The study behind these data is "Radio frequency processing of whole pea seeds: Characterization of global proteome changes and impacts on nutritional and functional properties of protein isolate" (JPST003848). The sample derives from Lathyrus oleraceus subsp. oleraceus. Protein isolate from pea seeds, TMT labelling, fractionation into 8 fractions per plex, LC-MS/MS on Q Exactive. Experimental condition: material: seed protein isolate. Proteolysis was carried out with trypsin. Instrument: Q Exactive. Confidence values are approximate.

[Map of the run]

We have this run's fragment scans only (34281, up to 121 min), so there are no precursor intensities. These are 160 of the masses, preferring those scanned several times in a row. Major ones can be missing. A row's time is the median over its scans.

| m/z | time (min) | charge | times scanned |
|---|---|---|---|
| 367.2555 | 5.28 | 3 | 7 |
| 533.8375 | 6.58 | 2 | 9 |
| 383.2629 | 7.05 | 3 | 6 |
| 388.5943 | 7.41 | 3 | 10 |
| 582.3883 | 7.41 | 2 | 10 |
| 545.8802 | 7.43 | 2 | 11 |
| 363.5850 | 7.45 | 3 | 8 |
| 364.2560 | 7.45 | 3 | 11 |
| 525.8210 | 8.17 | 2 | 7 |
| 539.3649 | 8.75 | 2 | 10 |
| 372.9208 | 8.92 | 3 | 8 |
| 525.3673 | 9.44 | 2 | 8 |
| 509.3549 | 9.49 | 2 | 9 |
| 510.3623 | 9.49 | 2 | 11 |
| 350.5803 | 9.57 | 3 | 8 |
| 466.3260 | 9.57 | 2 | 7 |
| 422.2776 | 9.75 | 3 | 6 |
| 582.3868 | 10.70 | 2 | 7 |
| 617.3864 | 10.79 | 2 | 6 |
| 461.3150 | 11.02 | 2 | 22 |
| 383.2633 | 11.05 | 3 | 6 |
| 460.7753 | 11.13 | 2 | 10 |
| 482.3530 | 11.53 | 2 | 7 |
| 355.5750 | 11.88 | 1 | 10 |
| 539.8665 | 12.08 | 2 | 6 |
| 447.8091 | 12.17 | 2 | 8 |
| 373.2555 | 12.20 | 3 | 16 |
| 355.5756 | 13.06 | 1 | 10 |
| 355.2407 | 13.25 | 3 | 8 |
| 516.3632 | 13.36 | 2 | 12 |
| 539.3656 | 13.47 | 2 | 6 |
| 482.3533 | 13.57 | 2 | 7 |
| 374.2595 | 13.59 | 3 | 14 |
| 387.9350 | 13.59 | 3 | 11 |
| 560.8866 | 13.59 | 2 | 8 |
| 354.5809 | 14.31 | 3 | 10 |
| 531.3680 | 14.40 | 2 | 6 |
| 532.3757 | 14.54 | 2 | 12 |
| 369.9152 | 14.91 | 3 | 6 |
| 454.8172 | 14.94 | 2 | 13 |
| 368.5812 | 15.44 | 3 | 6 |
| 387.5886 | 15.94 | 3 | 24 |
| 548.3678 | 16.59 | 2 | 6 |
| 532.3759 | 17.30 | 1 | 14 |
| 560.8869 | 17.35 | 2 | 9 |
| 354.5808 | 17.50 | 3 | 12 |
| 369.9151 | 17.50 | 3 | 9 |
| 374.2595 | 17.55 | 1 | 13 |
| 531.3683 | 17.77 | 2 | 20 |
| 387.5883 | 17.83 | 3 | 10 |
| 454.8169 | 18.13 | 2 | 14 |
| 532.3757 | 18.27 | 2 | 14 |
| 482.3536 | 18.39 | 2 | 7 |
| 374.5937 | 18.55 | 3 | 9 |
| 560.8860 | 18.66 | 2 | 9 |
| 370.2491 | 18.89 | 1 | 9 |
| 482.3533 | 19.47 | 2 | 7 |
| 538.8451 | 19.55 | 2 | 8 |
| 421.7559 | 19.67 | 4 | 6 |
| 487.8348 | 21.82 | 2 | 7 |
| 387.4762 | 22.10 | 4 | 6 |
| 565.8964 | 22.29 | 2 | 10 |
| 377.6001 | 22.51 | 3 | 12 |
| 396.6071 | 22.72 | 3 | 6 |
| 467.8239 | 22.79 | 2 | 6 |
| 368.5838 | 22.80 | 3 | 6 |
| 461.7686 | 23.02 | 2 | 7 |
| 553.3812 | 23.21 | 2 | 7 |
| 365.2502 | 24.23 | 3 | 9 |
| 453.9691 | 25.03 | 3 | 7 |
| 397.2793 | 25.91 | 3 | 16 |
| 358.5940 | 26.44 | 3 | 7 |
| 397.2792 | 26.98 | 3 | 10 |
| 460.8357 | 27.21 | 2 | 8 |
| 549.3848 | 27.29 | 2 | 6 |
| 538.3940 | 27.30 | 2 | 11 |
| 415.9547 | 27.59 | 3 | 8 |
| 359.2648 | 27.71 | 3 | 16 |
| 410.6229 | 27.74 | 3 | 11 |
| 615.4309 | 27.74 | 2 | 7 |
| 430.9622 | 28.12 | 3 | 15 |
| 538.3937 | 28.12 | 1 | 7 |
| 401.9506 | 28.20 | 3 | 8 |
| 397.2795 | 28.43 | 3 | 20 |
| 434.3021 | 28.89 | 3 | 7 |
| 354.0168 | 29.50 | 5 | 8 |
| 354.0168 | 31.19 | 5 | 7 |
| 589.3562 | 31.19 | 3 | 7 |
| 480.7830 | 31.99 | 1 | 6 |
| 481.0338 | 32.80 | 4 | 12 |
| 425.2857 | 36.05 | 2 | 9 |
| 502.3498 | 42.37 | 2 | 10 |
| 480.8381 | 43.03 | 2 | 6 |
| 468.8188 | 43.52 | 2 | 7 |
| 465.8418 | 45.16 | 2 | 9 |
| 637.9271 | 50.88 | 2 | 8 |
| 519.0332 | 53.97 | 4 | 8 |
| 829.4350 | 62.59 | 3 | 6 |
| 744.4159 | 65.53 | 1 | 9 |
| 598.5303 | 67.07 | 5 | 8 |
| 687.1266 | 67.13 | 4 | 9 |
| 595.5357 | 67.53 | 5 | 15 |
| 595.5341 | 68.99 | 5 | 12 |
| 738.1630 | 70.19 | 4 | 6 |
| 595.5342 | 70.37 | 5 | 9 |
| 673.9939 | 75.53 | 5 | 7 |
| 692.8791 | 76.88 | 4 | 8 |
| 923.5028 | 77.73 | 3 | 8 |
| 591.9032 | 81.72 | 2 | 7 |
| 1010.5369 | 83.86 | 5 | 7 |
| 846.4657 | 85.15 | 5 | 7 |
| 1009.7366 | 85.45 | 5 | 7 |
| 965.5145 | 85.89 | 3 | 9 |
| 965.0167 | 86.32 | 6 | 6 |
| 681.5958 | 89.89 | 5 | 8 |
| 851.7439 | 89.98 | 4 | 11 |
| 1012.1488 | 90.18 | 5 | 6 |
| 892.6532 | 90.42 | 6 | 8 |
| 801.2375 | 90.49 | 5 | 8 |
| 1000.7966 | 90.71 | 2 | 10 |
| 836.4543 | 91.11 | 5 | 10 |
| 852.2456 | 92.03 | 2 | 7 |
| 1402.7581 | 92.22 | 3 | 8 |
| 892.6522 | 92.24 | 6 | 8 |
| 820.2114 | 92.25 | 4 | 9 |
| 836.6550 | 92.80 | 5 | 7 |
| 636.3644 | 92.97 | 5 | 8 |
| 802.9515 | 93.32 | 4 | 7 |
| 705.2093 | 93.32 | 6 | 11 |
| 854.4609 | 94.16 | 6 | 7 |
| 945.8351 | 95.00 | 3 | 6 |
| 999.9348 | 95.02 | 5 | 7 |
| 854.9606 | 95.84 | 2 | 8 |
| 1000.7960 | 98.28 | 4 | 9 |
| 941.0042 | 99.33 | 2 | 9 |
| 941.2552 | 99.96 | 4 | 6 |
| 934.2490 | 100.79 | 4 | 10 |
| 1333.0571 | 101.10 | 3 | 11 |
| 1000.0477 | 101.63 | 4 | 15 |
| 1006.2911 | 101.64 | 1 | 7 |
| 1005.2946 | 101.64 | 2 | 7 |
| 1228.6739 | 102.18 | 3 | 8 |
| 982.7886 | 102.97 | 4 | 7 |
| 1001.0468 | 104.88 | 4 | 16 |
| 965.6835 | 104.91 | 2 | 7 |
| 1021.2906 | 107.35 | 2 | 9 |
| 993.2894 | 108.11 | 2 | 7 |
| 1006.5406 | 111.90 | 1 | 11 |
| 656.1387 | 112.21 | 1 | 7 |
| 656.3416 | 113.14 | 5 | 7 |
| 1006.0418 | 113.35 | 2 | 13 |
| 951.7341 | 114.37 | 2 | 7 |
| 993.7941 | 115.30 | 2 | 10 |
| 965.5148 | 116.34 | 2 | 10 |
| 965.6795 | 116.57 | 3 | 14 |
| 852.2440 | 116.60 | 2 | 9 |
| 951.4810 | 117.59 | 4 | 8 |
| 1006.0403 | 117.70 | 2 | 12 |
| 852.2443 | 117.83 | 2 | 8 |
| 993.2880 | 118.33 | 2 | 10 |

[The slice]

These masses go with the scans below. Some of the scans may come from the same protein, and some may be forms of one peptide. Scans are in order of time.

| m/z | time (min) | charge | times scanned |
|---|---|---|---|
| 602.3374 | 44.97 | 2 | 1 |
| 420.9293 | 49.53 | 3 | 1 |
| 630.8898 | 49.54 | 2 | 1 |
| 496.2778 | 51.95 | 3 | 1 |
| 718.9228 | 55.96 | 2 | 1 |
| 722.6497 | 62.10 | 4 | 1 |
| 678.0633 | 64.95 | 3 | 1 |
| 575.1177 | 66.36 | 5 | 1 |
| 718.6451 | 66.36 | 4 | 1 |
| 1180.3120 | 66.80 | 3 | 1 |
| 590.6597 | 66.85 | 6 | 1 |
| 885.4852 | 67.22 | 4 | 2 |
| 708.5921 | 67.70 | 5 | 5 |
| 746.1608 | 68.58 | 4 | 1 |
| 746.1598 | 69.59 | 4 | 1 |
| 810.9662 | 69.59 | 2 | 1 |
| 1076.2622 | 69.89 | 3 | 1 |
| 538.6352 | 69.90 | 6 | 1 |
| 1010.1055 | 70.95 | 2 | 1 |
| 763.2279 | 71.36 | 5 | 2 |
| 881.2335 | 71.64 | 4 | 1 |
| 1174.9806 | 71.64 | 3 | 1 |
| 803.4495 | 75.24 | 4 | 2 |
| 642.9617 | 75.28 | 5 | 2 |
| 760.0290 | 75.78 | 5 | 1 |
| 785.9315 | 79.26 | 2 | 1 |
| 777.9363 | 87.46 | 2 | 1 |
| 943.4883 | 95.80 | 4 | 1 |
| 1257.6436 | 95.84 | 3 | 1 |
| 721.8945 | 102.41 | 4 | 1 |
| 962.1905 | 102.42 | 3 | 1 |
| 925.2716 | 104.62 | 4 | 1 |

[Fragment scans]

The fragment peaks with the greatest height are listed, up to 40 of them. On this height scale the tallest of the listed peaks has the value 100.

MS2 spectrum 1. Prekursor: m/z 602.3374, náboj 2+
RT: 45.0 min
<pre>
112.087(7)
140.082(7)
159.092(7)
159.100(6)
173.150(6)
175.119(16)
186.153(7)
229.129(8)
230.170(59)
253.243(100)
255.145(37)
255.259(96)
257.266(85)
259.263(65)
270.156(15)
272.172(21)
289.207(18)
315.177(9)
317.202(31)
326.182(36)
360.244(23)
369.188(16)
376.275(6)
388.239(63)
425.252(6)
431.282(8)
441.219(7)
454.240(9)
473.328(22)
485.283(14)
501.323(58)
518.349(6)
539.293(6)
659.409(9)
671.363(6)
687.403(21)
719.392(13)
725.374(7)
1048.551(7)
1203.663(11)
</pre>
Peaks accounted for:
- 175.119: y1
- 272.172: y2
- 485.283: y4
- 317.202: b1
- 388.239: b2
- 501.323: b3
- 719.392: b4
- 255.145: y2-17
- 369.188: y3-17
- 289.207: a1
- 360.244: a2
- 473.328: a3
- 1203.663: prec
- 112.087: immonium R-17
- 159.092: immonium W
- 230.170: tag ion
Best candidate: (tmt)-SALW(diox)VNPR - fairly confident

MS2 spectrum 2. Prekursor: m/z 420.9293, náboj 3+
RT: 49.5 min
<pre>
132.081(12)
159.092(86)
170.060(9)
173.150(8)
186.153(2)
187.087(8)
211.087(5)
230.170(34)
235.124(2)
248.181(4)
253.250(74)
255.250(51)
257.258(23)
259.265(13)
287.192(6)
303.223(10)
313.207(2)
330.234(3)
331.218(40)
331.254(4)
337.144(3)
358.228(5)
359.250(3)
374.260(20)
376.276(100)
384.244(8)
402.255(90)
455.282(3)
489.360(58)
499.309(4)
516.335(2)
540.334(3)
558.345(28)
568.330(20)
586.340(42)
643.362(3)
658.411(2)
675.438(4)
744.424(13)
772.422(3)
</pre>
Peaks accounted for:
- 376.276: y1
- 489.360: y2
- 675.438: y3
- 331.218: b1
- 402.255: b2
- 499.309: b3
- 586.340: b4
- 772.422: b5
- 359.250: y1-17
- 658.411: y3-17
- 384.244: b2-18
- 568.330: b4-18
- 303.223: a1
- 374.260: a2
- 558.345: a4
- 744.424: a5
- 159.092: immonium W
- 230.170: tag ion
Best candidate: (tmt)-TAPSWLK(tmt) - confident

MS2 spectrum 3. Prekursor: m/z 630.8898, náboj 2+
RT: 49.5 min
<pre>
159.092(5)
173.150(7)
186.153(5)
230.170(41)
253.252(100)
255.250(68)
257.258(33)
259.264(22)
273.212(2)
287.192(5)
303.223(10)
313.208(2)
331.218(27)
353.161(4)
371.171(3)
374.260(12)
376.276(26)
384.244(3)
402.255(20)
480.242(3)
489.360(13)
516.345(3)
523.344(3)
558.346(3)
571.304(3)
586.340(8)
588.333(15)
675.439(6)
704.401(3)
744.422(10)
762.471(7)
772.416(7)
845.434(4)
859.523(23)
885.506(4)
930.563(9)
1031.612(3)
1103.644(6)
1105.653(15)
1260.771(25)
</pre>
Same neutral mass as scan 2, at another charge and at about the same time. Recurring here: that scan's b1, b2, b4, b5, y1, y2 and y3.
Peaks accounted for:
- 376.276: y1
- 489.360: y2
- 675.439: y3
- 762.471: y4
- 859.523: y5
- 930.563: y6
- 331.218: b1
- 402.255: b2
- 586.340: b4
- 772.416: b5
- 885.506: b6
- 384.244: b2-18
- 303.223: a1
- 374.260: a2
- 558.346: a4
- 744.422: a5
- 1260.771: prec
- 353.161: PSW-18 internal
- 371.171: PSW internal
- 159.092: immonium W
- 230.170: tag ion
Best candidate: (tmt)-TAPSWLK(tmt) - confident

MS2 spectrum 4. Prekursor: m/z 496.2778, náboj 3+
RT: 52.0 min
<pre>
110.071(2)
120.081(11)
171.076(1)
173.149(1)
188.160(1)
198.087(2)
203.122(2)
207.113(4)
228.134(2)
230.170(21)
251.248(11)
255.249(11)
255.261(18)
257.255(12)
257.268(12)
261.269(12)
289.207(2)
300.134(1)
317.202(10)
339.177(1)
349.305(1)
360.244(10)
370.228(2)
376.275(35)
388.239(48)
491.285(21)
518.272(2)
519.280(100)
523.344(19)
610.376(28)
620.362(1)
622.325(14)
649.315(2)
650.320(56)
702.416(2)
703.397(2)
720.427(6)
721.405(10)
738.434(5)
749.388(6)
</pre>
Peaks accounted for:
- 376.275: y1
- 523.344: y2
- 610.376: y3
- 738.434: y4
- 317.202: b1
- 388.239: b2
- 519.280: b3
- 650.320: b4
- 749.388: b5
- 720.427: y4-18
- 721.405: y4-17
- 370.228: b2-18
- 289.207: a1
- 360.244: a2
- 491.285: a3
- 622.325: a4
- 228.134: VQ internal
- 120.081: immonium F
- 230.170: tag ion
Best candidate: (tmt)-SAMMVQSFK(tmt) - confident

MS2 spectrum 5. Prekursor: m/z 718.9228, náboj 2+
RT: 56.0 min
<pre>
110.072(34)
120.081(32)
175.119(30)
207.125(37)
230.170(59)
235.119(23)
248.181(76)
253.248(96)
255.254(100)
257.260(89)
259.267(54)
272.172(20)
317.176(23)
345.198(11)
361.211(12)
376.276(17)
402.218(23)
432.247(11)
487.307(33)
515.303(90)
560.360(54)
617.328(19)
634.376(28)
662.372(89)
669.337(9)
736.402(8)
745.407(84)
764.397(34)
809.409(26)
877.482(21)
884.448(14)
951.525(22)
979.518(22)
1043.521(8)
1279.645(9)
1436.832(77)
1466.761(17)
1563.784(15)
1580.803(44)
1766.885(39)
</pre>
Peaks accounted for:
- 376.276: y1
- 560.360: y3
- 361.211: b1
- 432.247: b2
- 617.328: b4
- 764.397: b5
- 877.482: b6
- 736.402: a5
- 1436.832: prec
- 120.081: immonium F
- 230.170: tag ion
Best candidate: (tmt)-MAANFIPSK(tmt) - fairly confident

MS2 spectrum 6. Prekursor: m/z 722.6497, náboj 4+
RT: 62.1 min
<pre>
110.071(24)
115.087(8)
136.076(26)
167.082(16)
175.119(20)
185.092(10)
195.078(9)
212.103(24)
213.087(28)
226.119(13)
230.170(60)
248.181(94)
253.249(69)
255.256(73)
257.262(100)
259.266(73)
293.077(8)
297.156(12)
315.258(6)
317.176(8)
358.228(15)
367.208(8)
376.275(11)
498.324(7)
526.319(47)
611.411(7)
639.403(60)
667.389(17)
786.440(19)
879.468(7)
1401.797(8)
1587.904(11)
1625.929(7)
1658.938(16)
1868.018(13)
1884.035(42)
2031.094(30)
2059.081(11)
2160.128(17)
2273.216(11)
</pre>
Peaks accounted for:
- 175.119: y1
- 667.389: y5
- 879.468: y7
- 1401.797: y12
- 1587.904: y14
- 1658.938: y15
- 1884.035: y17
- 358.228: b2
- 526.319: b4
- 639.403: b5
- 786.440: b6
- 498.324: a4
- 611.411: a5
- 297.156: PQA internal
- 110.071: immonium H
- 230.170: tag ion
Best candidate: (tmt)-GAPALM(ox)MSPQAVSPGLVRPDLLHER - fairly confident

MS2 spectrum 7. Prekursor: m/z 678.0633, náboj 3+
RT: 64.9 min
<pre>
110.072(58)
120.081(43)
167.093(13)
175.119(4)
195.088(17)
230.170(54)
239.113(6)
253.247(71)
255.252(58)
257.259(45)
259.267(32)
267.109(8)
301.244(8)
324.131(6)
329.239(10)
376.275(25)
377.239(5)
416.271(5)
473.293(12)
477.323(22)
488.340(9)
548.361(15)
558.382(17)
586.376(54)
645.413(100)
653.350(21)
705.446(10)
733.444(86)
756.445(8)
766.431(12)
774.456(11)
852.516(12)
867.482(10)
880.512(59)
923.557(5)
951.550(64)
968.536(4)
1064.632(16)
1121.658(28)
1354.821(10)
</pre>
Peaks accounted for:
- 376.275: y1
- 477.323: y2
- 548.361: y3
- 645.413: y4
- 774.456: y5
- 968.536: y7
- 329.239: b1
- 416.271: b2
- 473.293: b3
- 586.376: b4
- 733.444: b5
- 880.512: b6
- 951.550: b7
- 1064.632: b8
- 1121.658: b9
- 756.445: y5-18
- 301.244: a1
- 558.382: a4
- 705.446: a5
- 852.516: a6
- 923.557: a7
- 167.093: GH-28 internal
- 195.088: GH internal
- 239.113: HE-28 internal
- 267.109: HE internal
- 324.131: GHE internal
- 110.072: immonium H
- 120.081: immonium F
- 230.170: tag ion
Best candidate: (tmt)-VSGLFFAIGHEPATK(tmt) - confident

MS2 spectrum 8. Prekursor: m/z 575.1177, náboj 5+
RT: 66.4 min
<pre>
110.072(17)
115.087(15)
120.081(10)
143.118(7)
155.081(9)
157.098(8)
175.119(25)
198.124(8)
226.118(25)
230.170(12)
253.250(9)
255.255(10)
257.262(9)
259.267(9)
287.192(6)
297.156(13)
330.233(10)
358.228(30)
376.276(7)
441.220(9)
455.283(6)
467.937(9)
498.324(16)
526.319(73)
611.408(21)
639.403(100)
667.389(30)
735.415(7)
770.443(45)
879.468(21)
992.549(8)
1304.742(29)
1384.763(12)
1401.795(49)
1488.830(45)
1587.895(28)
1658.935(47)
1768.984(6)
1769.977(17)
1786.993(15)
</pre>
Compared with scan 6, this peptide measures about 16.02 Da lighter. Recurring here: that scan's b4, b5, y1, y5, y7, y12, y14 and y15.
Peaks accounted for:
- 175.119: y1
- 441.220: y3
- 667.389: y5
- 879.468: y7
- 1304.742: y11
- 1401.795: y12
- 467.937: y12^3
- 1488.830: y13
- 1587.895: y14
- 1658.935: y15
- 1786.993: y16
- 287.192: b1
- 358.228: b2
- 455.283: b3
- 526.319: b4
- 639.403: b5
- 770.443: b6
- 1384.763: y12-17
- 1768.984: y16-18
- 1769.977: y16-17
- 330.233: a2
- 498.324: a4
- 611.408: a5
- 155.081: PG internal
- 198.124: PQ-28 internal
- 226.118: PQ internal
- 297.156: PQA internal
- 110.072: immonium H
- 230.170: tag ion
Best candidate: (tmt)-GAPALMMSPQAVSPGLVRPDLLHER - confident

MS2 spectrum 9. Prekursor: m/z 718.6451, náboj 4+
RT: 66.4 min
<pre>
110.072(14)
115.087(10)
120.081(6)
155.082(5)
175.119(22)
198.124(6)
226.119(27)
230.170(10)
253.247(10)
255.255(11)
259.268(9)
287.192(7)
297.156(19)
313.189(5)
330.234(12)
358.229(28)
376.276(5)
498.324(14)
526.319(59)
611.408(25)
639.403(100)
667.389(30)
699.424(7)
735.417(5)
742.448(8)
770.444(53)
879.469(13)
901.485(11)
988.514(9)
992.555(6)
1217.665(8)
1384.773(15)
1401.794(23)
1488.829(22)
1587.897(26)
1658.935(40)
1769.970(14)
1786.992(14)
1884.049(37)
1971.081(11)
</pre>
The same neutral mass as scan 8, at another charge and at about the same time. Recurring here: that scan's y1, y5, y7, y12, y13, y14, y15 and y16.
Peaks accounted for:
- 175.119: y1
- 667.389: y5
- 879.469: y7
- 1401.794: y12
- 1488.829: y13
- 1587.897: y14
- 1658.935: y15
- 1786.992: y16
- 1884.049: y17
- 1971.081: y18
- 287.192: b1
- 358.229: b2
- 526.319: b4
- 639.403: b5
- 770.444: b6
- 901.485: b7
- 988.514: b8
- 1384.773: y12-17
- 1769.970: y16-17
- 330.234: a2
- 498.324: a4
- 611.408: a5
- 742.448: a6
- 155.082: PG internal
- 198.124: PQ-28 internal
- 226.119: PQ internal
- 297.156: PQA internal
- 110.072: immonium H
- 230.170: tag ion
Best candidate: (tmt)-GAPALMMSPQAVSPGLVRPDLLHER - confident

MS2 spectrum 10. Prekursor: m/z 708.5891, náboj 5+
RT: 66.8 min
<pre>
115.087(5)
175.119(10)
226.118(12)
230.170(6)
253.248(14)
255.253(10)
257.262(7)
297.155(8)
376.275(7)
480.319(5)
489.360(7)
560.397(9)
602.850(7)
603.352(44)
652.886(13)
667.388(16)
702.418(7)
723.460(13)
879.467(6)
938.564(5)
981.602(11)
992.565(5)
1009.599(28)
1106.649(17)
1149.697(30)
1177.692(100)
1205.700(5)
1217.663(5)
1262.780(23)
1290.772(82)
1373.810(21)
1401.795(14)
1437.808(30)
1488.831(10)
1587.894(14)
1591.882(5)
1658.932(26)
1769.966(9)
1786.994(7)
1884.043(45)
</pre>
Relative to scan 6, this peptide measures about 651.34 Da heavier. Recurring here: that scan's y1, y5, y7, y12, y14, y15 and y17. Moved by the same mass: scan 6's b6 to 1437.808 (b12 here).
Peaks accounted for:
- 175.119: y1
- 667.388: y5
- 879.467: y7
- 1401.795: y12
- 1488.831: y13
- 1587.894: y14
- 1658.932: y15
- 1786.994: y16
- 1884.043: y17
- 938.564: b7
- 1009.599: b8
- 1106.649: b9
- 1177.692: b10
- 1290.772: b11
- 1437.808: b12
- 1769.966: y16-17
- 992.565: b8-17
- 1373.810: b12-64
- 1591.882: b14-64
- 981.602: a8
- 1149.697: a10
- 1262.780: a11
- 226.118: PQ internal
- 297.155: PQA internal
- 230.170: tag ion
Best candidate: (tmt)-GDRLPLGAPALM(ox)MSPQAVSPGLVRPDLLHER - leaning / (tmt)-GDRLPLGAPALMM(ox)SPQAVSPGLVRPDLLHER - doubtful

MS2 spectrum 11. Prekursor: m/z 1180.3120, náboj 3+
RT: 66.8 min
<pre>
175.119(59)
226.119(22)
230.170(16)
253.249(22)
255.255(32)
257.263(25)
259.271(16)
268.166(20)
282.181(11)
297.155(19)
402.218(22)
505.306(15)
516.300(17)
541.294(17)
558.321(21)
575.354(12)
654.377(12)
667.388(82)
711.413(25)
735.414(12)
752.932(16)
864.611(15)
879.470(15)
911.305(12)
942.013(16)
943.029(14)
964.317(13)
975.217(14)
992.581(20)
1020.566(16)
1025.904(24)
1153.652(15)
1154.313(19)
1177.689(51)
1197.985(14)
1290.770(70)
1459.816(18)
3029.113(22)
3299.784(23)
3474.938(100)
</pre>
Against scan 6, the neutral mass is about 651.34 Da heavier. The peaks in common include scan 6's y1, y5 and y7. Shifted by that mass: scan 6's b4 to 1177.689 (b10 here), b5 to 1290.770 (b11 here).
Peaks accounted for:
- 175.119: y1
- 667.388: y5
- 879.470: y7
- 402.218: b2
- 558.321: b3
- 505.306: b8^2
- 1177.689: b10
- 1290.770: b11
- 711.413: b12^2
- 541.294: b3-17
- 654.377: b4-17
- 992.581: b8-17
- 226.119: PQ internal
- 268.166: PLG internal
- 282.181: PAL internal
- 297.155: PQA internal
- 230.170: tag ion
Best candidate: (tmt)-GDRLPLGAPALMM(ox)SPQAVSPGLVRPDLLHER - leaning / (tmt)-GDRLPLGAPALM(ox)MSPQAVSPGLVRPDLLHER - doubtful

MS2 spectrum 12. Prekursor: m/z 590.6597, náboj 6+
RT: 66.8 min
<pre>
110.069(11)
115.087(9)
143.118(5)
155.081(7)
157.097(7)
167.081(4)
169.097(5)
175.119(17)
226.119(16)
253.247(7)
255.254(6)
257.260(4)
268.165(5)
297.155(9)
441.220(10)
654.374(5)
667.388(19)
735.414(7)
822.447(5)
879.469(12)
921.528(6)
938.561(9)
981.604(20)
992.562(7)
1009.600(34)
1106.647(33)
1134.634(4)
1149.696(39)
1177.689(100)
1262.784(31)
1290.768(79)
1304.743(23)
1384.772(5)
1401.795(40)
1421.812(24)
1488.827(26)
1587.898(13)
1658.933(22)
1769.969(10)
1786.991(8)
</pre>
Compared with scan 6, this peptide measures about 651.34 Da heavier. Shared peaks include scan 6's y1, y5, y7, y12, y14 and y15. Shifted by that mass: that scan's b4 to 1177.689 (b10 here), b5 to 1290.768 (b11 here).
Peaks accounted for:
- 175.119: y1
- 441.220: y3
- 667.388: y5
- 879.469: y7
- 1134.634: y9
- 1304.743: y11
- 1401.795: y12
- 1488.827: y13
- 1587.898: y14
- 1658.933: y15
- 1786.991: y16
- 938.561: b7
- 1009.600: b8
- 1106.647: b9
- 1177.689: b10
- 1290.768: b11
- 1421.812: b12
- 1384.772: y12-17
- 1769.969: y16-17
- 654.374: b4-17
- 921.528: b7-17
- 981.604: a8
- 1149.696: a10
- 1262.784: a11
- 155.081: PG internal
- 169.097: AP internal
- 226.119: PQ internal
- 268.165: PLG internal
- 297.155: PQA internal
- 110.069: immonium H
Best candidate: (tmt)-GDRLPLGAPALMM(ox)SPQAVSPGLVRPDLLHER - fairly confident / (tmt)-GDRLPLGAPALM(ox)MSPQAVSPGLVRPDLLHER - doubtful

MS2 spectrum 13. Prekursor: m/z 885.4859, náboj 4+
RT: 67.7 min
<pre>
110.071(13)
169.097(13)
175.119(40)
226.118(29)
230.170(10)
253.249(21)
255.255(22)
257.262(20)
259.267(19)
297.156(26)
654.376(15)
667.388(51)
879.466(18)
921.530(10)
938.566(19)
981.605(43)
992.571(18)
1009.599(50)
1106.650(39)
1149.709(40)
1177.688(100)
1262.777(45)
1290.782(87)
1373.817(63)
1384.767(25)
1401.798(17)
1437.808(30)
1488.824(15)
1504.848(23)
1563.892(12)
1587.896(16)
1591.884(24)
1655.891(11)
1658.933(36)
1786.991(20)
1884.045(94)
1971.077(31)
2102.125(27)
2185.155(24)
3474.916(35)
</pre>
The same neutral mass as scan 12, in a different charge state. A modification may sit on another residue here, which would move the fragments between the two sites. The peaks in common include scan 12's y1, y5, y7, y12, y13, y14, y15 and y16.
Peaks accounted for:
- 175.119: y1
- 667.388: y5
- 879.466: y7
- 1401.798: y12
- 1488.824: y13
- 1587.896: y14
- 1658.933: y15
- 1786.991: y16
- 1884.045: y17
- 1971.077: y18
- 2102.125: y19
- 938.566: b7
- 1009.599: b8
- 1106.650: b9
- 1177.688: b10
- 1290.782: b11
- 1437.808: b12
- 1655.891: b14
- 1384.767: y12-17
- 2185.155: y20-64
- 654.376: b4-17
- 921.530: b7-17
- 992.571: b8-17
- 1373.817: b12-64
- 1504.848: b13-64
- 1591.884: b14-64
- 981.605: a8
- 1262.777: a11
- 169.097: AP internal
- 226.118: PQ internal
- 297.156: PQA internal
- 110.071: immonium H
- 230.170: tag ion
Best candidate: (tmt)-GDRLPLGAPALM(ox)MSPQAVSPGLVRPDLLHER - fairly confident / (tmt)-GDRLPLGAPALMM(ox)SPQAVSPGLVRPDLLHER - doubtful

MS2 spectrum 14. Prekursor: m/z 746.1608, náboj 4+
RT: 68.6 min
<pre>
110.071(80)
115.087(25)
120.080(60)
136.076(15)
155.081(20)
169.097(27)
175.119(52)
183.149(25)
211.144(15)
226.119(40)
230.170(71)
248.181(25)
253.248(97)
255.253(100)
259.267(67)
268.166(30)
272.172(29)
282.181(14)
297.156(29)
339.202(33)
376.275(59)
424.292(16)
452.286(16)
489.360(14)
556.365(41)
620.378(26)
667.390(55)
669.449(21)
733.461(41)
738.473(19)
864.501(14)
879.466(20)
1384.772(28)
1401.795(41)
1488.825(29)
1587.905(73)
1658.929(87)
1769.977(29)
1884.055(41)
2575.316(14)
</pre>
Compared with scan 6, this peptide measures about 94.04 Da heavier. The peaks in common include that scan's y1, y5, y7, y12, y14, y15 and y17. Moved by the same mass: that scan's b4 to 620.378 (b7 here), b5 to 733.461 (b8 here).
Peaks accounted for:
- 175.119: y1
- 667.390: y5
- 879.466: y7
- 1401.795: y12
- 1488.825: y13
- 1587.905: y14
- 1658.929: y15
- 1884.055: y17
- 211.144: b2
- 452.286: b5
- 620.378: b7
- 733.461: b8
- 864.501: b9
- 1384.772: y12-17
- 1769.977: y16-17
- 183.149: a2
- 424.292: a5
- 155.081: PG internal
- 169.097: AP internal
- 226.119: PQ internal
- 268.166: PLG internal
- 282.181: PAL internal
- 297.156: PQA internal
- 339.202: PLGA internal
- 110.071: immonium H
Best candidate: LPLGAPALMM(ox)SPQAVSPGLVRPDLLHER - leaning / LPLGAPALMMSP(ox)QAVSPGLVRPDLLHER - doubtful / LPLGAPALM(ox)MSPQAVSPGLVRPDLLHER - doubtful

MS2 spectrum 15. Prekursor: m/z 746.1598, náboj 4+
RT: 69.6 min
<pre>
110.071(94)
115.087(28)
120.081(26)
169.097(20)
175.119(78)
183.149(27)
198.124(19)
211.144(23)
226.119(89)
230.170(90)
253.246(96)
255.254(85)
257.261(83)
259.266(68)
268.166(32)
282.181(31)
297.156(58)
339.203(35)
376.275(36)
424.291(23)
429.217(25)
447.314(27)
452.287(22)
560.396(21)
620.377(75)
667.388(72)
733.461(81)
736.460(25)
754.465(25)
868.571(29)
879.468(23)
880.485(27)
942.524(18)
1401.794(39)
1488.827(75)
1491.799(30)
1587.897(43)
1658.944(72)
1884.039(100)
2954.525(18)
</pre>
Peaks accounted for:
- 175.119: y1
- 667.388: y5
- 879.468: y7
- 1401.794: y12
- 1488.827: y13
- 1587.897: y14
- 1658.944: y15
- 1884.039: y17
- 942.524: y17^2
- 211.144: b2
- 452.287: b5
- 620.377: b7
- 733.461: b8
- 183.149: a2
- 424.291: a5
- 169.097: AP internal
- 198.124: PQ-28 internal
- 226.119: PQ internal
- 268.166: PLG internal
- 282.181: PAL internal
- 297.156: PQA internal
- 339.203: PLGA internal
- 110.071: immonium H
Best candidate: LPLGAPALMM(ox)SPQAVSPGLVRPDLLHER - tentative / LPLGAPALM(ox)MSPQAVSPGLVRPDLLHER - tentative

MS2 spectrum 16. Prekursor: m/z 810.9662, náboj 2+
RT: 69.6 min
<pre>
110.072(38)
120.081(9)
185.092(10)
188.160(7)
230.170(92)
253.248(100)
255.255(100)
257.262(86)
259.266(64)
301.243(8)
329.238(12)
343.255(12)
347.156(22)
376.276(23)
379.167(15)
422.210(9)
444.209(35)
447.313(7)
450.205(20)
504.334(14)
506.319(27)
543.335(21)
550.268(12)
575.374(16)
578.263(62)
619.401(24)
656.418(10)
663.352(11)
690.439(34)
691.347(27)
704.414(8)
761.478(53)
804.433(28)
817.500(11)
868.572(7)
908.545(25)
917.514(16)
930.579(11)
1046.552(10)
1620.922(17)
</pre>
Peaks accounted for:
- 376.276: y1
- 447.313: y2
- 504.334: y3
- 575.374: y4
- 704.414: y5
- 817.500: y6
- 930.579: y7
- 379.167: b1
- 450.205: b2
- 578.263: b3
- 691.347: b4
- 804.433: b5
- 917.514: b6
- 1046.552: b7
- 422.210: a2
- 550.268: a3
- 663.352: a4
- 1620.922: prec
- 230.170: tag ion
Best candidate: [+229.1629]-C[+45.9877]AQILLEAGAK[+229.1629] - fairly confident

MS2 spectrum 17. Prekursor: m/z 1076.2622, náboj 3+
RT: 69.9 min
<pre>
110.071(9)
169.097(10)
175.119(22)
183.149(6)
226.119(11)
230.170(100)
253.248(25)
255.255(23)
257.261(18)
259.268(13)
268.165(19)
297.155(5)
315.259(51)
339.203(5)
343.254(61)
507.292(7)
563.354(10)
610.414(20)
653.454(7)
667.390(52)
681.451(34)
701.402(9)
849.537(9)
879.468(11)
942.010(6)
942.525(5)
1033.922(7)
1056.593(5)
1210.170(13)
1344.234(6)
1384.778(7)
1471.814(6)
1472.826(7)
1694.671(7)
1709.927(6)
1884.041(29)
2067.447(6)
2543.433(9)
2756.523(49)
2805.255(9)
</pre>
Compared with scan 13, this peptide measures about 312.15 Da lighter. Recurring here: scan 13's y1, y5, y7 and y17.
Peaks accounted for:
- 175.119: y1
- 667.390: y5
- 879.468: y7
- 701.402: y12^2
- 1884.041: y17
- 942.525: y17^2
- 343.254: b1
- 610.414: b4
- 681.451: b5
- 849.537: b7
- 1384.778: y12-17
- 1471.814: y13-17
- 315.259: a1
- 653.454: a5
- 169.097: AP internal
- 226.119: PQ internal
- 268.165: PLG internal
- 297.155: PQA internal
- 339.203: PLGA internal
- 507.292: PLGAPA internal
- 110.071: immonium H
- 230.170: tag ion
- 1472.826: y13-17 iso1
Best candidate: (tmt)-LPLGAPALM(ox)M(ox)SPQAVSPGLVRPDLLHER - fairly confident

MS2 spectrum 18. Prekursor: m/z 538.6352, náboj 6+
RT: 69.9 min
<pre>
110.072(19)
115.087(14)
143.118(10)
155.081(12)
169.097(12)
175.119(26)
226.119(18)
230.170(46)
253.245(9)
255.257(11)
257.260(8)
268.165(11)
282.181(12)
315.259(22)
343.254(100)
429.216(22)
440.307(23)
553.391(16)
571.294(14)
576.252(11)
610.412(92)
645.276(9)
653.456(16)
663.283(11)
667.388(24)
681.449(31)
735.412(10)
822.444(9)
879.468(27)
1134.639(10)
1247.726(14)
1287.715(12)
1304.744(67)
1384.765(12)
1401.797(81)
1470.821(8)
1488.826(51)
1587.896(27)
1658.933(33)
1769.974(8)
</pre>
Same neutral mass as scan 17, at another charge and at about the same time. Recurring here: scan 17's b1, b4, b5, y1, y5 and y7.
Peaks accounted for:
- 175.119: y1
- 667.388: y5
- 879.468: y7
- 1134.639: y9
- 1247.726: y10
- 1304.744: y11
- 1401.797: y12
- 1488.826: y13
- 1587.896: y14
- 1658.933: y15
- 343.254: b1
- 440.307: b2
- 553.391: b3
- 610.412: b4
- 681.449: b5
- 1287.715: y11-17
- 1384.765: y12-17
- 1470.821: y13-18
- 1769.974: y16-17
- 315.259: a1
- 653.456: a5
- 155.081: PG internal
- 169.097: AP internal
- 226.119: PQ internal
- 268.165: PLG internal
- 282.181: PAL internal
- 429.216: PALM(ox) internal
- 576.252: PALM(ox)M(ox) internal
- 663.283: PALM(ox)M(ox)S internal
- 110.072: immonium H
- 230.170: tag ion
Best candidate: (tmt)-LPLGAPALM(ox)M(ox)SPQAVSPGLVRPDLLHER - confident

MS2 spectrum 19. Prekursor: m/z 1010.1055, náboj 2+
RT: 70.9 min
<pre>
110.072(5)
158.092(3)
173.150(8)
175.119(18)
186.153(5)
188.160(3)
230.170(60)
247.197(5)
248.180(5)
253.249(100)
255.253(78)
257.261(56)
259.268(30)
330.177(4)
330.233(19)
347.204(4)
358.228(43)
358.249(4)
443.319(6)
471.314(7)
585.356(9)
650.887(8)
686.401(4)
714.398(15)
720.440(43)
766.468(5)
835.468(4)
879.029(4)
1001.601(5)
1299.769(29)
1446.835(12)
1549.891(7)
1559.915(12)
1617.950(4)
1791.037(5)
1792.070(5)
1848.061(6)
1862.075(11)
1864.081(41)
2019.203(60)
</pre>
Peaks accounted for:
- 175.119: y1
- 347.204: y3
- 720.440: y6
- 835.468: y7
- 358.228: b1
- 471.314: b2
- 585.356: b3
- 714.398: b4
- 1299.769: b7
- 1446.835: b8
- 1559.915: b9
- 158.092: y1-17
- 330.177: y3-17
- 330.233: a1
- 443.319: a2
- 686.401: a4
- 2019.203: prec
- 230.170: tag ion
Best candidate: (tmt)-QINEIK(tmt)DFLLTAR - confident

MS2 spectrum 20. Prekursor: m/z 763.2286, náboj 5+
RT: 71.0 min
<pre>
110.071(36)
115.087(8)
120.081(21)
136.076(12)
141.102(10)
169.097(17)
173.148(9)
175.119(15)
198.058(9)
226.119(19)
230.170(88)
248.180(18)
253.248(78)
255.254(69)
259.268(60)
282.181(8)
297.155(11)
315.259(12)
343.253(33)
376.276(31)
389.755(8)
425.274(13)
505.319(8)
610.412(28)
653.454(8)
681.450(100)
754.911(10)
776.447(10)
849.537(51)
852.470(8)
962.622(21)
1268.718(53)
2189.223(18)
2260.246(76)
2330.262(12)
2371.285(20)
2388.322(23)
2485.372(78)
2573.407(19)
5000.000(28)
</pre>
Peaks accounted for:
- 376.276: y1
- 505.319: y2
- 776.447: y4
- 1268.718: y8
- 2189.223: y17
- 2260.246: y18
- 2388.322: y19
- 2485.372: y20
- 343.253: b1
- 610.412: b4
- 681.450: b5
- 849.537: b7
- 962.622: b8
- 2371.285: y19-17
- 315.259: a1
- 653.454: a5
- 141.102: AP-28 internal
- 169.097: AP internal
- 226.119: PQ internal
- 282.181: PAL internal
- 297.155: PQA internal
- 110.071: immonium H
- 230.170: tag ion
Best candidate: (tmt)-LPLGAPALM(ox)MSPQAVSPGLVRPDLLHERDEK(tmt) - tentative / (tmt)-LPLGAPALMM(ox)SPQAVSPGLVRPDLLHERDEK(tmt) - tentative

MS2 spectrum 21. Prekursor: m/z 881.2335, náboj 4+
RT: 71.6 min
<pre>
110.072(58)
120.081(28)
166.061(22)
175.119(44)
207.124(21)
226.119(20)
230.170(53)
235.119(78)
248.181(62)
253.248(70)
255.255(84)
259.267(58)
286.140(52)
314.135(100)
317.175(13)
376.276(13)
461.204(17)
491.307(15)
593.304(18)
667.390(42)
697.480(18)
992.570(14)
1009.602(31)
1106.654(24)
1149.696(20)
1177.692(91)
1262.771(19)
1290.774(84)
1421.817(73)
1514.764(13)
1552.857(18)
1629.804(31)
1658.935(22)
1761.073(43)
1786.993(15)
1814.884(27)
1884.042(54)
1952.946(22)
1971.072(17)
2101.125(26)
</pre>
Peaks accounted for: no assignments
Best candidate: unassigned

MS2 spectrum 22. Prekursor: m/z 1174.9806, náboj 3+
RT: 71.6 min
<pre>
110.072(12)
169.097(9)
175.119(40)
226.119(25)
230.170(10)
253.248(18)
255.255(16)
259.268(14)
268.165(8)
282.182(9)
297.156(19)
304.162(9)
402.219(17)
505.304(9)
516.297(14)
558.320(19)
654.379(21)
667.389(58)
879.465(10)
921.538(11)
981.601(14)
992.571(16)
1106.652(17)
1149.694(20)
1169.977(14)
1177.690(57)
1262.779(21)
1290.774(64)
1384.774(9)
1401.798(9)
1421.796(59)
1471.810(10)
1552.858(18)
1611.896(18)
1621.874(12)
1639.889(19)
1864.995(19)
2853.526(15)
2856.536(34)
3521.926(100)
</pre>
Compared with scan 13, this peptide measures about 15.99 Da lighter. The peaks in common include scan 13's b9, b10, b11, y1, y5, y7 and y12. Shifted by that mass: scan 13's b14 to 1639.889.
Peaks accounted for:
- 175.119: y1
- 304.162: y2
- 667.389: y5
- 879.465: y7
- 1401.798: y12
- 402.219: b2
- 558.320: b3
- 505.304: b8^2
- 1106.652: b9
- 1177.690: b10
- 1290.774: b11
- 1552.858: b13
- 1639.889: b14
- 1864.995: b16
- 2856.536: b26
- 1384.774: y12-17
- 1471.810: y13-17
- 654.379: b4-17
- 921.538: b7-17
- 992.571: b8-17
- 1621.874: b14-18
- 1149.694: a10
- 1262.779: a11
- 1611.896: a14
- 169.097: AP internal
- 226.119: PQ internal
- 268.165: PLG internal
- 282.182: PAL internal
- 297.156: PQA internal
- 110.072: immonium H
- 230.170: tag ion
Best candidate: (tmt)-GDRLPLGAPALMMSPQAVSPGLVRPDLLHER - confident

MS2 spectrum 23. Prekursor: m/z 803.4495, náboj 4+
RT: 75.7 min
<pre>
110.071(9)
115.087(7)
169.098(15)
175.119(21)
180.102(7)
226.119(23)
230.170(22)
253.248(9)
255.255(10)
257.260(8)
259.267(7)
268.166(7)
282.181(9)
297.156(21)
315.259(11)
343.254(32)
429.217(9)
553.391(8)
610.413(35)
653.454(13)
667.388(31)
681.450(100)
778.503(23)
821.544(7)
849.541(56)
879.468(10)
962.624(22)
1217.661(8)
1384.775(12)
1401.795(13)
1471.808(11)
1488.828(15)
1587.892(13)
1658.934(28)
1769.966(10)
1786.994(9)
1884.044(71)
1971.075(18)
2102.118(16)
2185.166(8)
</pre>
Against scan 17, the neutral mass is about 16.00 Da lighter. Recurring here: that scan's b1, b4, b5, b7, y1, y5, y7 and y17.
Peaks accounted for:
- 175.119: y1
- 667.388: y5
- 879.468: y7
- 1401.795: y12
- 1488.828: y13
- 1587.892: y14
- 1658.934: y15
- 1786.994: y16
- 1884.044: y17
- 1971.075: y18
- 2102.118: y19
- 343.254: b1
- 553.391: b3
- 610.413: b4
- 681.450: b5
- 778.503: b6
- 849.541: b7
- 962.624: b8
- 1384.775: y12-17
- 1471.808: y13-17
- 1769.966: y16-17
- 2185.166: y20-64
- 315.259: a1
- 653.454: a5
- 821.544: a7
- 169.098: AP internal
- 226.119: PQ internal
- 268.166: PLG internal
- 282.181: PAL internal
- 297.156: PQA internal
- 429.217: PALM(ox) internal
- 110.071: immonium H
- 230.170: tag ion
Best candidate: (tmt)-LPLGAPALM(ox)MSPQAVSPGLVRPDLLHER - tentative / (tmt)-LPLGAPALMM(ox)SPQAVSPGLVRPDLLHER - tentative

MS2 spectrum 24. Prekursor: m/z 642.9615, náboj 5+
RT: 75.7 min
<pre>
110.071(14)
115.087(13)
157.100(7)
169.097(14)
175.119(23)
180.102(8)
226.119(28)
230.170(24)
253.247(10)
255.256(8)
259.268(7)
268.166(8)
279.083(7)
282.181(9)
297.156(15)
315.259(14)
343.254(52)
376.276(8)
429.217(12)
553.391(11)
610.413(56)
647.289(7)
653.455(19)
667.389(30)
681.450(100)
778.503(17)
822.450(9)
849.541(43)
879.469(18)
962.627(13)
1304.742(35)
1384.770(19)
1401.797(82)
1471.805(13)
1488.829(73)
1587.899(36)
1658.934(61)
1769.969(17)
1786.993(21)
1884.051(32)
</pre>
Against scan 17, the neutral mass is about 15.99 Da lighter. The peaks in common include that scan's b1, b4, b5, b7, y1, y5, y7 and y17.
Peaks accounted for:
- 175.119: y1
- 667.389: y5
- 879.469: y7
- 1304.742: y11
- 1401.797: y12
- 1488.829: y13
- 1587.899: y14
- 1658.934: y15
- 1786.993: y16
- 1884.051: y17
- 343.254: b1
- 553.391: b3
- 610.413: b4
- 681.450: b5
- 778.503: b6
- 849.541: b7
- 962.627: b8
- 1384.770: y12-17
- 1471.805: y13-17
- 1769.969: y16-17
- 315.259: a1
- 653.455: a5
- 169.097: AP internal
- 226.119: PQ internal
- 268.166: PLG internal
- 279.083: MM(ox) internal
- 282.181: PAL internal
- 297.156: PQA internal
- 647.289: PALMM(ox)S internal
- 110.071: immonium H
- 230.170: tag ion
Best candidate: (tmt)-LPLGAPALMM(ox)SPQAVSPGLVRPDLLHER - tentative / (tmt)-LPLGAPALM(ox)MSPQAVSPGLVRPDLLHER - tentative

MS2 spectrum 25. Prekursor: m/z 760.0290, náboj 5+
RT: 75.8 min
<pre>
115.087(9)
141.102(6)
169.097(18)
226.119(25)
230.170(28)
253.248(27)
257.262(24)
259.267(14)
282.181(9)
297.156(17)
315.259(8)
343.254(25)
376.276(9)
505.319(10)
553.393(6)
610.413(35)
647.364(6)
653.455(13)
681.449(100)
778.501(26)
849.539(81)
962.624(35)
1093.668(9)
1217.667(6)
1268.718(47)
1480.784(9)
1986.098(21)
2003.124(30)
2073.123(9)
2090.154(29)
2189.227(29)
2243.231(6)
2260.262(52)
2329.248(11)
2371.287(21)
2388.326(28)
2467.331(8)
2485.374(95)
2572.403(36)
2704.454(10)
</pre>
Relative to scan 18, this peptide measures about 569.34 Da heavier. Shared peaks include scan 18's b1, b3, b4 and b5.
Peaks accounted for:
- 376.276: y1
- 505.319: y2
- 1268.718: y8
- 1480.784: y10
- 2003.124: y15
- 2090.154: y16
- 2189.227: y17
- 2260.262: y18
- 2388.326: y19
- 2485.374: y20
- 2572.403: y21
- 343.254: b1
- 553.393: b3
- 610.413: b4
- 681.449: b5
- 778.501: b6
- 849.539: b7
- 962.624: b8
- 1093.668: b9
- 1986.098: y15-17
- 2073.123: y16-17
- 2243.231: y18-17
- 2371.287: y19-17
- 315.259: a1
- 653.455: a5
- 141.102: AP-28 internal
- 169.097: AP internal
- 226.119: PQ internal
- 282.181: PAL internal
- 297.156: PQA internal
- 230.170: tag ion
Best candidate: (tmt)-LPLGAPALMMSPQAVSPGLVRPDLLHERDEK(tmt) - confident

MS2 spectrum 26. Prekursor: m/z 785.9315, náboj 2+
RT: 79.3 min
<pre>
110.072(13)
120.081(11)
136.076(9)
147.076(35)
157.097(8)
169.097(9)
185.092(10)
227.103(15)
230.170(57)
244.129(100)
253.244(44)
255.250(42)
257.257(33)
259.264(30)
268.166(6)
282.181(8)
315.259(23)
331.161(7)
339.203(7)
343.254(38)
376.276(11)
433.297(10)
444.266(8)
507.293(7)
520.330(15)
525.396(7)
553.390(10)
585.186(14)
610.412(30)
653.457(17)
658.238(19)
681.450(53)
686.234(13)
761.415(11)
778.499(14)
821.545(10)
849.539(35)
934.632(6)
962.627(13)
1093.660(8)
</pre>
Compared with scan 17, the neutral mass is about 1655.92 Da lighter. Recurring here: scan 17's b1, b4, b5 and b7.
Peaks accounted for:
- 147.076: y1
- 244.129: y2
- 331.161: y3
- 343.254: b1
- 553.390: b3
- 610.412: b4
- 681.450: b5
- 778.499: b6
- 849.539: b7
- 962.627: b8
- 1093.660: b9
- 227.103: y2-17
- 315.259: a1
- 525.396: a3
- 653.457: a5
- 821.545: a7
- 934.632: a8
- 157.097: SP-28 internal
- 169.097: AP internal
- 185.092: SP internal
- 268.166: PLG internal
- 282.181: PAL internal
- 339.203: PLGA internal
- 507.293: PLGAPA internal
- 230.170: tag ion
Best candidate: (tmt)-LPLGAPALMM(ox)SPQ - fairly confident

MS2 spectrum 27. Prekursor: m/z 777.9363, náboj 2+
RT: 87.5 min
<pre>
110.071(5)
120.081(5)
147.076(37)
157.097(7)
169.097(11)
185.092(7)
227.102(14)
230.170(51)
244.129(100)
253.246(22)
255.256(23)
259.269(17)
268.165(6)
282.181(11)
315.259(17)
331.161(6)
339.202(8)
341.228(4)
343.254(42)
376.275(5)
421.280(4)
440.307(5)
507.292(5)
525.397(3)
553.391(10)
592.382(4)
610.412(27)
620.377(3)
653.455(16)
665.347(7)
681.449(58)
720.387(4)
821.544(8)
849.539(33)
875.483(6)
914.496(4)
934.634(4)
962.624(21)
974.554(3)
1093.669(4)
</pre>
Compared with scan 26, this peptide measures about 15.99 Da lighter. Recurring here: scan 26's b4, b5, b7, b8, b9, y1, y2 and y3.
Peaks accounted for:
- 147.076: y1
- 244.129: y2
- 331.161: y3
- 343.254: b1
- 440.307: b2
- 553.391: b3
- 610.412: b4
- 681.449: b5
- 849.539: b7
- 962.624: b8
- 1093.669: b9
- 227.102: y2-17
- 315.259: a1
- 525.397: a3
- 653.455: a5
- 821.544: a7
- 934.634: a8
- 157.097: SP-28 internal
- 169.097: AP internal
- 185.092: SP internal
- 268.165: PLG internal
- 282.181: PAL internal
- 339.202: PLGA internal
- 507.292: PLGAPA internal
- 230.170: tag ion
Best candidate: (tmt)-LPLGAPALMMSPQ - confident

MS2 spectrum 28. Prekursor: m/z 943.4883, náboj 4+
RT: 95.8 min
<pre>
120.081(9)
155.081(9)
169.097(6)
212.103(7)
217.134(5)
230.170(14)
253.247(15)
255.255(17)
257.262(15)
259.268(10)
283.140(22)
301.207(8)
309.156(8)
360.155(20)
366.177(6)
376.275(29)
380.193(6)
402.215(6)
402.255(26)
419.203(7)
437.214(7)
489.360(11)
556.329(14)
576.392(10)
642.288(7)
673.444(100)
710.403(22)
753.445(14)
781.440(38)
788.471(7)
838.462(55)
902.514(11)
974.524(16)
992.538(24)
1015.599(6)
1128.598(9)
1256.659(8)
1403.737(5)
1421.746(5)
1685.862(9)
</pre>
Peaks accounted for:
- 376.275: y1
- 489.360: y2
- 576.392: y3
- 673.444: y4
- 788.471: y5
- 902.514: y6
- 1015.599: y7
- 301.207: b1
- 402.255: b2
- 556.329: b4
- 710.403: b6
- 781.440: b7
- 838.462: b8
- 992.538: b10
- 1421.746: b15
- 974.524: b10-18
- 1128.598: b12-18
- 1256.659: b14-18
- 1403.737: b15-18
- 1685.862: b18-18
- 753.445: a7
- 155.081: PG internal
- 169.097: PA internal
- 212.103: NP internal
- 283.140: PAN internal
- 309.156: PGPG internal
- 360.155: PFD internal
- 380.193: PANP internal
- 437.214: PGPGAG internal
- 642.288: PANPFD internal
- 120.081: immonium F
- 230.170: tag ion
Best candidate: (tmt)-ATPGPGAGPGPGAGFPANPFDFSAMSGLLNDPSIK(tmt) - fairly confident

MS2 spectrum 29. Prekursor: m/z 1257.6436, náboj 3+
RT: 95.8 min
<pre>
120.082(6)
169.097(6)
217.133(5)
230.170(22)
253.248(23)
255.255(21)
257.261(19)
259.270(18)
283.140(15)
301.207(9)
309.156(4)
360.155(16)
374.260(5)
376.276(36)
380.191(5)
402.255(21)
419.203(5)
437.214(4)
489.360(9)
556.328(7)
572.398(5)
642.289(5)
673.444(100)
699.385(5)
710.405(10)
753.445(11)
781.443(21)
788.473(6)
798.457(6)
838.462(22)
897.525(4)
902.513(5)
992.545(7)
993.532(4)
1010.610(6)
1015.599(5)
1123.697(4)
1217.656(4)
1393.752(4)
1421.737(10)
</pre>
Same neutral mass as scan 28, at another charge and at about the same time. Recurring here: scan 28's b10, b15, y1, y2, y4, y5, y6 and y7.
Peaks accounted for:
- 376.276: y1
- 489.360: y2
- 673.444: y4
- 788.473: y5
- 902.513: y6
- 1015.599: y7
- 301.207: b1
- 402.255: b2
- 556.328: b4
- 710.405: b6
- 781.443: b7
- 838.462: b8
- 992.545: b10
- 1217.656: b13
- 1421.737: b15
- 374.260: a2
- 753.445: a7
- 169.097: PA internal
- 283.140: PAN internal
- 309.156: PGPG internal
- 360.155: PFD internal
- 380.191: PANP internal
- 437.214: PGPGAG internal
- 642.289: PANPFD internal
- 120.082: immonium F
- 230.170: tag ion
Best candidate: (tmt)-ATPGPGAGPGPGAGFPANPFDFSAMSGLLNDPSIK(tmt) - fairly confident

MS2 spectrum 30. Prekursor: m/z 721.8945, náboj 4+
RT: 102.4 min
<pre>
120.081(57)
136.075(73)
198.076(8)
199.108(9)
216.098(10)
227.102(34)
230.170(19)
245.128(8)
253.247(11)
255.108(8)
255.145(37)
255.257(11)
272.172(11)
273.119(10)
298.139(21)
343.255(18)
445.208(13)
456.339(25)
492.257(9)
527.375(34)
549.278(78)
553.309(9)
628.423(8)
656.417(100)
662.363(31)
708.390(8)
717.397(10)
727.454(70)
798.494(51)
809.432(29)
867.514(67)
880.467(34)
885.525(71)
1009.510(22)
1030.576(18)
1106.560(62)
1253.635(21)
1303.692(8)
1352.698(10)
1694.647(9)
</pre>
Peaks accounted for:
- 272.172: y2
- 492.257: y4
- 549.278: y5
- 662.363: y6
- 809.432: y7
- 880.467: y8
- 1009.510: y9
- 1106.560: y10
- 1253.635: y11
- 1352.698: y12
- 343.255: b1
- 456.339: b2
- 527.375: b3
- 656.417: b4
- 727.454: b5
- 798.494: b6
- 885.525: b7
- 255.145: y2-17
- 867.514: b7-18
- 1030.576: b8-18
- 628.423: a4
- 199.108: PE-28 internal
- 216.098: SQ internal
- 227.102: PE internal
- 245.128: FP internal
- 255.108: GSQ-18 internal
- 273.119: GSQ internal
- 298.139: PEA internal
- 445.208: FPEA internal
- 120.081: immonium F
- 136.075: immonium Y
- 230.170: tag ion
Best candidate: (tmt)-LLAEAASYGSQLVVFPEAFIGGYPR - confident

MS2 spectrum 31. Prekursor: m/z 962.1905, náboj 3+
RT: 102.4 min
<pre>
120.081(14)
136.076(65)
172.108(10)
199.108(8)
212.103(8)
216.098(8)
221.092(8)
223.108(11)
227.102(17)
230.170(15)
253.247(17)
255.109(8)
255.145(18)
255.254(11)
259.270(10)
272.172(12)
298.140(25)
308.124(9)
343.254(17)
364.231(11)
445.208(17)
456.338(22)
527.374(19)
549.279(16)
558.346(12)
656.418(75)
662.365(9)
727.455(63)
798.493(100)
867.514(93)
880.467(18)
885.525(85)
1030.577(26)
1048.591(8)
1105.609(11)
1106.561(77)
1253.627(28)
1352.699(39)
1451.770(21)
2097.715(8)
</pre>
The same neutral mass as scan 30, in a different charge state and at about the same time. Shared peaks include that scan's b7, y2, y5, y6, y8, y10, y11 and y12.
Peaks accounted for:
- 272.172: y2
- 549.279: y5
- 662.365: y6
- 880.467: y8
- 1106.561: y10
- 1253.627: y11
- 1352.699: y12
- 1451.770: y13
- 343.254: b1
- 456.338: b2
- 527.374: b3
- 656.418: b4
- 727.455: b5
- 798.493: b6
- 885.525: b7
- 1048.591: b8
- 1105.609: b9
- 255.145: y2-17
- 867.514: b7-18
- 1030.577: b8-18
- 199.108: PE-28 internal
- 216.098: SQ internal
- 221.092: YG internal
- 227.102: PE internal
- 298.140: PEA internal
- 308.124: SYG internal
- 445.208: FPEA internal
- 120.081: immonium F
- 136.076: immonium Y
- 230.170: tag ion
Best candidate: (tmt)-LLAEAASYGSQLVVFPEAFIGGYPR - confident

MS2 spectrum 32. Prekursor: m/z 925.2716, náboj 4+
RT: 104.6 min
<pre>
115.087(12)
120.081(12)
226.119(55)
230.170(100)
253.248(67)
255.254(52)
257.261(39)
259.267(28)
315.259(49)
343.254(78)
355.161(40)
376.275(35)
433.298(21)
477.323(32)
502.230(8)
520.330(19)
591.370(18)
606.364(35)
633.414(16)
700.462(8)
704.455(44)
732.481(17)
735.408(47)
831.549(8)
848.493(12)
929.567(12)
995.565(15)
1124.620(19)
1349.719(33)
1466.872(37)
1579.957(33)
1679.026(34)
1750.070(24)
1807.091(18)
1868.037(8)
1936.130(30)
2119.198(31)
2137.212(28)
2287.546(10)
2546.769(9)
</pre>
Peaks accounted for:
- 376.275: y1
- 477.323: y2
- 606.364: y3
- 735.408: y4
- 848.493: y5
- 995.565: y6
- 1124.620: y7
- 1349.719: y9
- 343.254: b1
- 700.462: b4
- 1466.872: b10
- 1579.957: b11
- 1679.026: b12
- 1750.070: b13
- 1807.091: b14
- 1936.130: b15
- 2137.212: b17
- 2119.198: b17-18
- 315.259: a1
- 226.119: PQ internal
- 355.161: PQE internal
- 502.230: PQEF internal
- 120.081: immonium F
- 230.170: tag ion
Best candidate: (tmt)-IPFLWVIRPDLVAGENSVLPQEFLEETK(tmt) - confident

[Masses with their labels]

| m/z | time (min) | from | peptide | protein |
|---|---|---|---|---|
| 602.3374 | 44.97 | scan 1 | (tmt)-SALW(diox)VNPR | Oil body-associated protein 2A (A0A9D5BQ22) |
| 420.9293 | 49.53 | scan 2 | (tmt)-TAPSWLK(tmt) | RPS13 |
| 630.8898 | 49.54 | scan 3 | (tmt)-TAPSWLK(tmt) | RPS13 |
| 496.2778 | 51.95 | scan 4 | (tmt)-SAMMVQSFK(tmt) | Oil body-associated protein 2A (A0A9D5BQ22) |
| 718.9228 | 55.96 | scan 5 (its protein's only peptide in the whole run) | (tmt)-MAANFIPSK(tmt) | ER membrane protein complex subunit 3 (A0A9D4WB59) (rests on one peptide) |
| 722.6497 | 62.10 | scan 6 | (tmt)-GAPALM(ox)MSPQAVSPGLVRPDLLHER | Oil body-associated protein 2A (A0A9D5BQ22) |
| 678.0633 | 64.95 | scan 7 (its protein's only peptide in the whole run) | (tmt)-VSGLFFAIGHEPATK(tmt) | Thioredoxin reductase (A0A9D4XGW6) (rests on one peptide) |
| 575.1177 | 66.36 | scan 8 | (tmt)-GAPALMMSPQAVSPGLVRPDLLHER | Oil body-associated protein 2A (A0A9D5BQ22) |
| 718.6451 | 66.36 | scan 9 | (tmt)-GAPALMMSPQAVSPGLVRPDLLHER | Oil body-associated protein 2A (A0A9D5BQ22) |
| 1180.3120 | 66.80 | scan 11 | (tmt)-GDRLPLGAPALMM(ox)SPQAVSPGLVRPDLLHER (site uncertain) | Oil body-associated protein 2A (A0A9D5BQ22) |
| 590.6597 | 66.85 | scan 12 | (tmt)-GDRLPLGAPALMM(ox)SPQAVSPGLVRPDLLHER (site uncertain) | Oil body-associated protein 2A (A0A9D5BQ22) |
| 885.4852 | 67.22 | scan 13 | (tmt)-GDRLPLGAPALM(ox)MSPQAVSPGLVRPDLLHER (site uncertain) | Oil body-associated protein 2A (A0A9D5BQ22) |
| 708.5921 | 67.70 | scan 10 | (tmt)-GDRLPLGAPALM(ox)MSPQAVSPGLVRPDLLHER (site uncertain) | Oil body-associated protein 2A (A0A9D5BQ22) |
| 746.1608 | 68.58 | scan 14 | LPLGAPALMM(ox)SPQAVSPGLVRPDLLHER (site uncertain) | Oil body-associated protein 2A (A0A9D5BQ22) |
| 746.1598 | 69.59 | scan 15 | LPLGAPALMM(ox)SPQAVSPGLVRPDLLHER (site uncertain) | Oil body-associated protein 2A (A0A9D5BQ22) |
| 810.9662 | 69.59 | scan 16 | [+229.1629]-C[+45.9877]AQILLEAGAK[+229.1629] | STI1/HOP DP domain-containing protein (A0A9D4X3A9) |
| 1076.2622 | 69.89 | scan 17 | (tmt)-LPLGAPALM(ox)M(ox)SPQAVSPGLVRPDLLHER | Oil body-associated protein 2A (A0A9D5BQ22) |
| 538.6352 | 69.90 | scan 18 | (tmt)-LPLGAPALM(ox)M(ox)SPQAVSPGLVRPDLLHER | Oil body-associated protein 2A (A0A9D5BQ22) |
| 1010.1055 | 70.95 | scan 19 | (tmt)-QINEIK(tmt)DFLLTAR | 60S ribosomal protein L38 (A0A9D5BPI7) |
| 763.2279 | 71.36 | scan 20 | (tmt)-LPLGAPALM(ox)MSPQAVSPGLVRPDLLHERDEK(tmt) (site uncertain) | Oil body-associated protein 2A (A0A9D5BQ22) |
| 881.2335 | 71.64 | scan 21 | unlabelled | - |
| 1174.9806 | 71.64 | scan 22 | (tmt)-GDRLPLGAPALMMSPQAVSPGLVRPDLLHER | Oil body-associated protein 2A (A0A9D5BQ22) |
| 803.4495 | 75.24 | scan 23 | (tmt)-LPLGAPALM(ox)MSPQAVSPGLVRPDLLHER (site uncertain) | Oil body-associated protein 2A (A0A9D5BQ22) |
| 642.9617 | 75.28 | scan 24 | (tmt)-LPLGAPALMM(ox)SPQAVSPGLVRPDLLHER (site uncertain) | Oil body-associated protein 2A (A0A9D5BQ22) |
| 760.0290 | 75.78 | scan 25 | (tmt)-LPLGAPALMMSPQAVSPGLVRPDLLHERDEK(tmt) | Oil body-associated protein 2A (A0A9D5BQ22) |
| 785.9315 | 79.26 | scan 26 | (tmt)-LPLGAPALMM(ox)SPQ | Oil body-associated protein 2A (A0A9D5BQ22) |
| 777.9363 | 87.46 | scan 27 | (tmt)-LPLGAPALMMSPQ | Oil body-associated protein 2A (A0A9D5BQ22) |
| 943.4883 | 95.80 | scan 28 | (tmt)-ATPGPGAGPGPGAGFPANPFDFSAMSGLLNDPSIK(tmt) | STI1/HOP DP domain-containing protein (A0A9D4X3A9) |
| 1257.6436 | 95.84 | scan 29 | (tmt)-ATPGPGAGPGPGAGFPANPFDFSAMSGLLNDPSIK(tmt) | STI1/HOP DP domain-containing protein (A0A9D4X3A9) |
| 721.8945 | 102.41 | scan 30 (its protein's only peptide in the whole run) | (tmt)-LLAEAASYGSQLVVFPEAFIGGYPR | 3-cyanoalanine hydratase (A0A9D4VSN1) (rests on one peptide) |
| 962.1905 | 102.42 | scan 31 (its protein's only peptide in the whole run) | (tmt)-LLAEAASYGSQLVVFPEAFIGGYPR | 3-cyanoalanine hydratase (A0A9D4VSN1) (rests on one peptide) |
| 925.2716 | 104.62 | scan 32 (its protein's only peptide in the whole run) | (tmt)-IPFLWVIRPDLVAGENSVLPQEFLEETK(tmt) | Glycosyltransferase (A0A9D4YEH6) (rests on one peptide) |

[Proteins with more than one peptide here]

- Scans 1, 4, 6, 8, 9, 10, 11, 12, 13, 14, 15, 17, 18, 20, 22, 23, 24, 25, 26 and 27: 7 peptides of Oil body-associated protein 2A (KIW84_015179, A0A9D5BQ22). These scans cover residues 34-42, 126-133 and 162-195 of its 246 residues.
- Scans 16, 28 and 29: 2 peptides of STI1/HOP DP domain-containing protein (KIW84_056463, A0A9D4X3A9). These scans cover residues 31-65 and 271-281 of its 347 residues.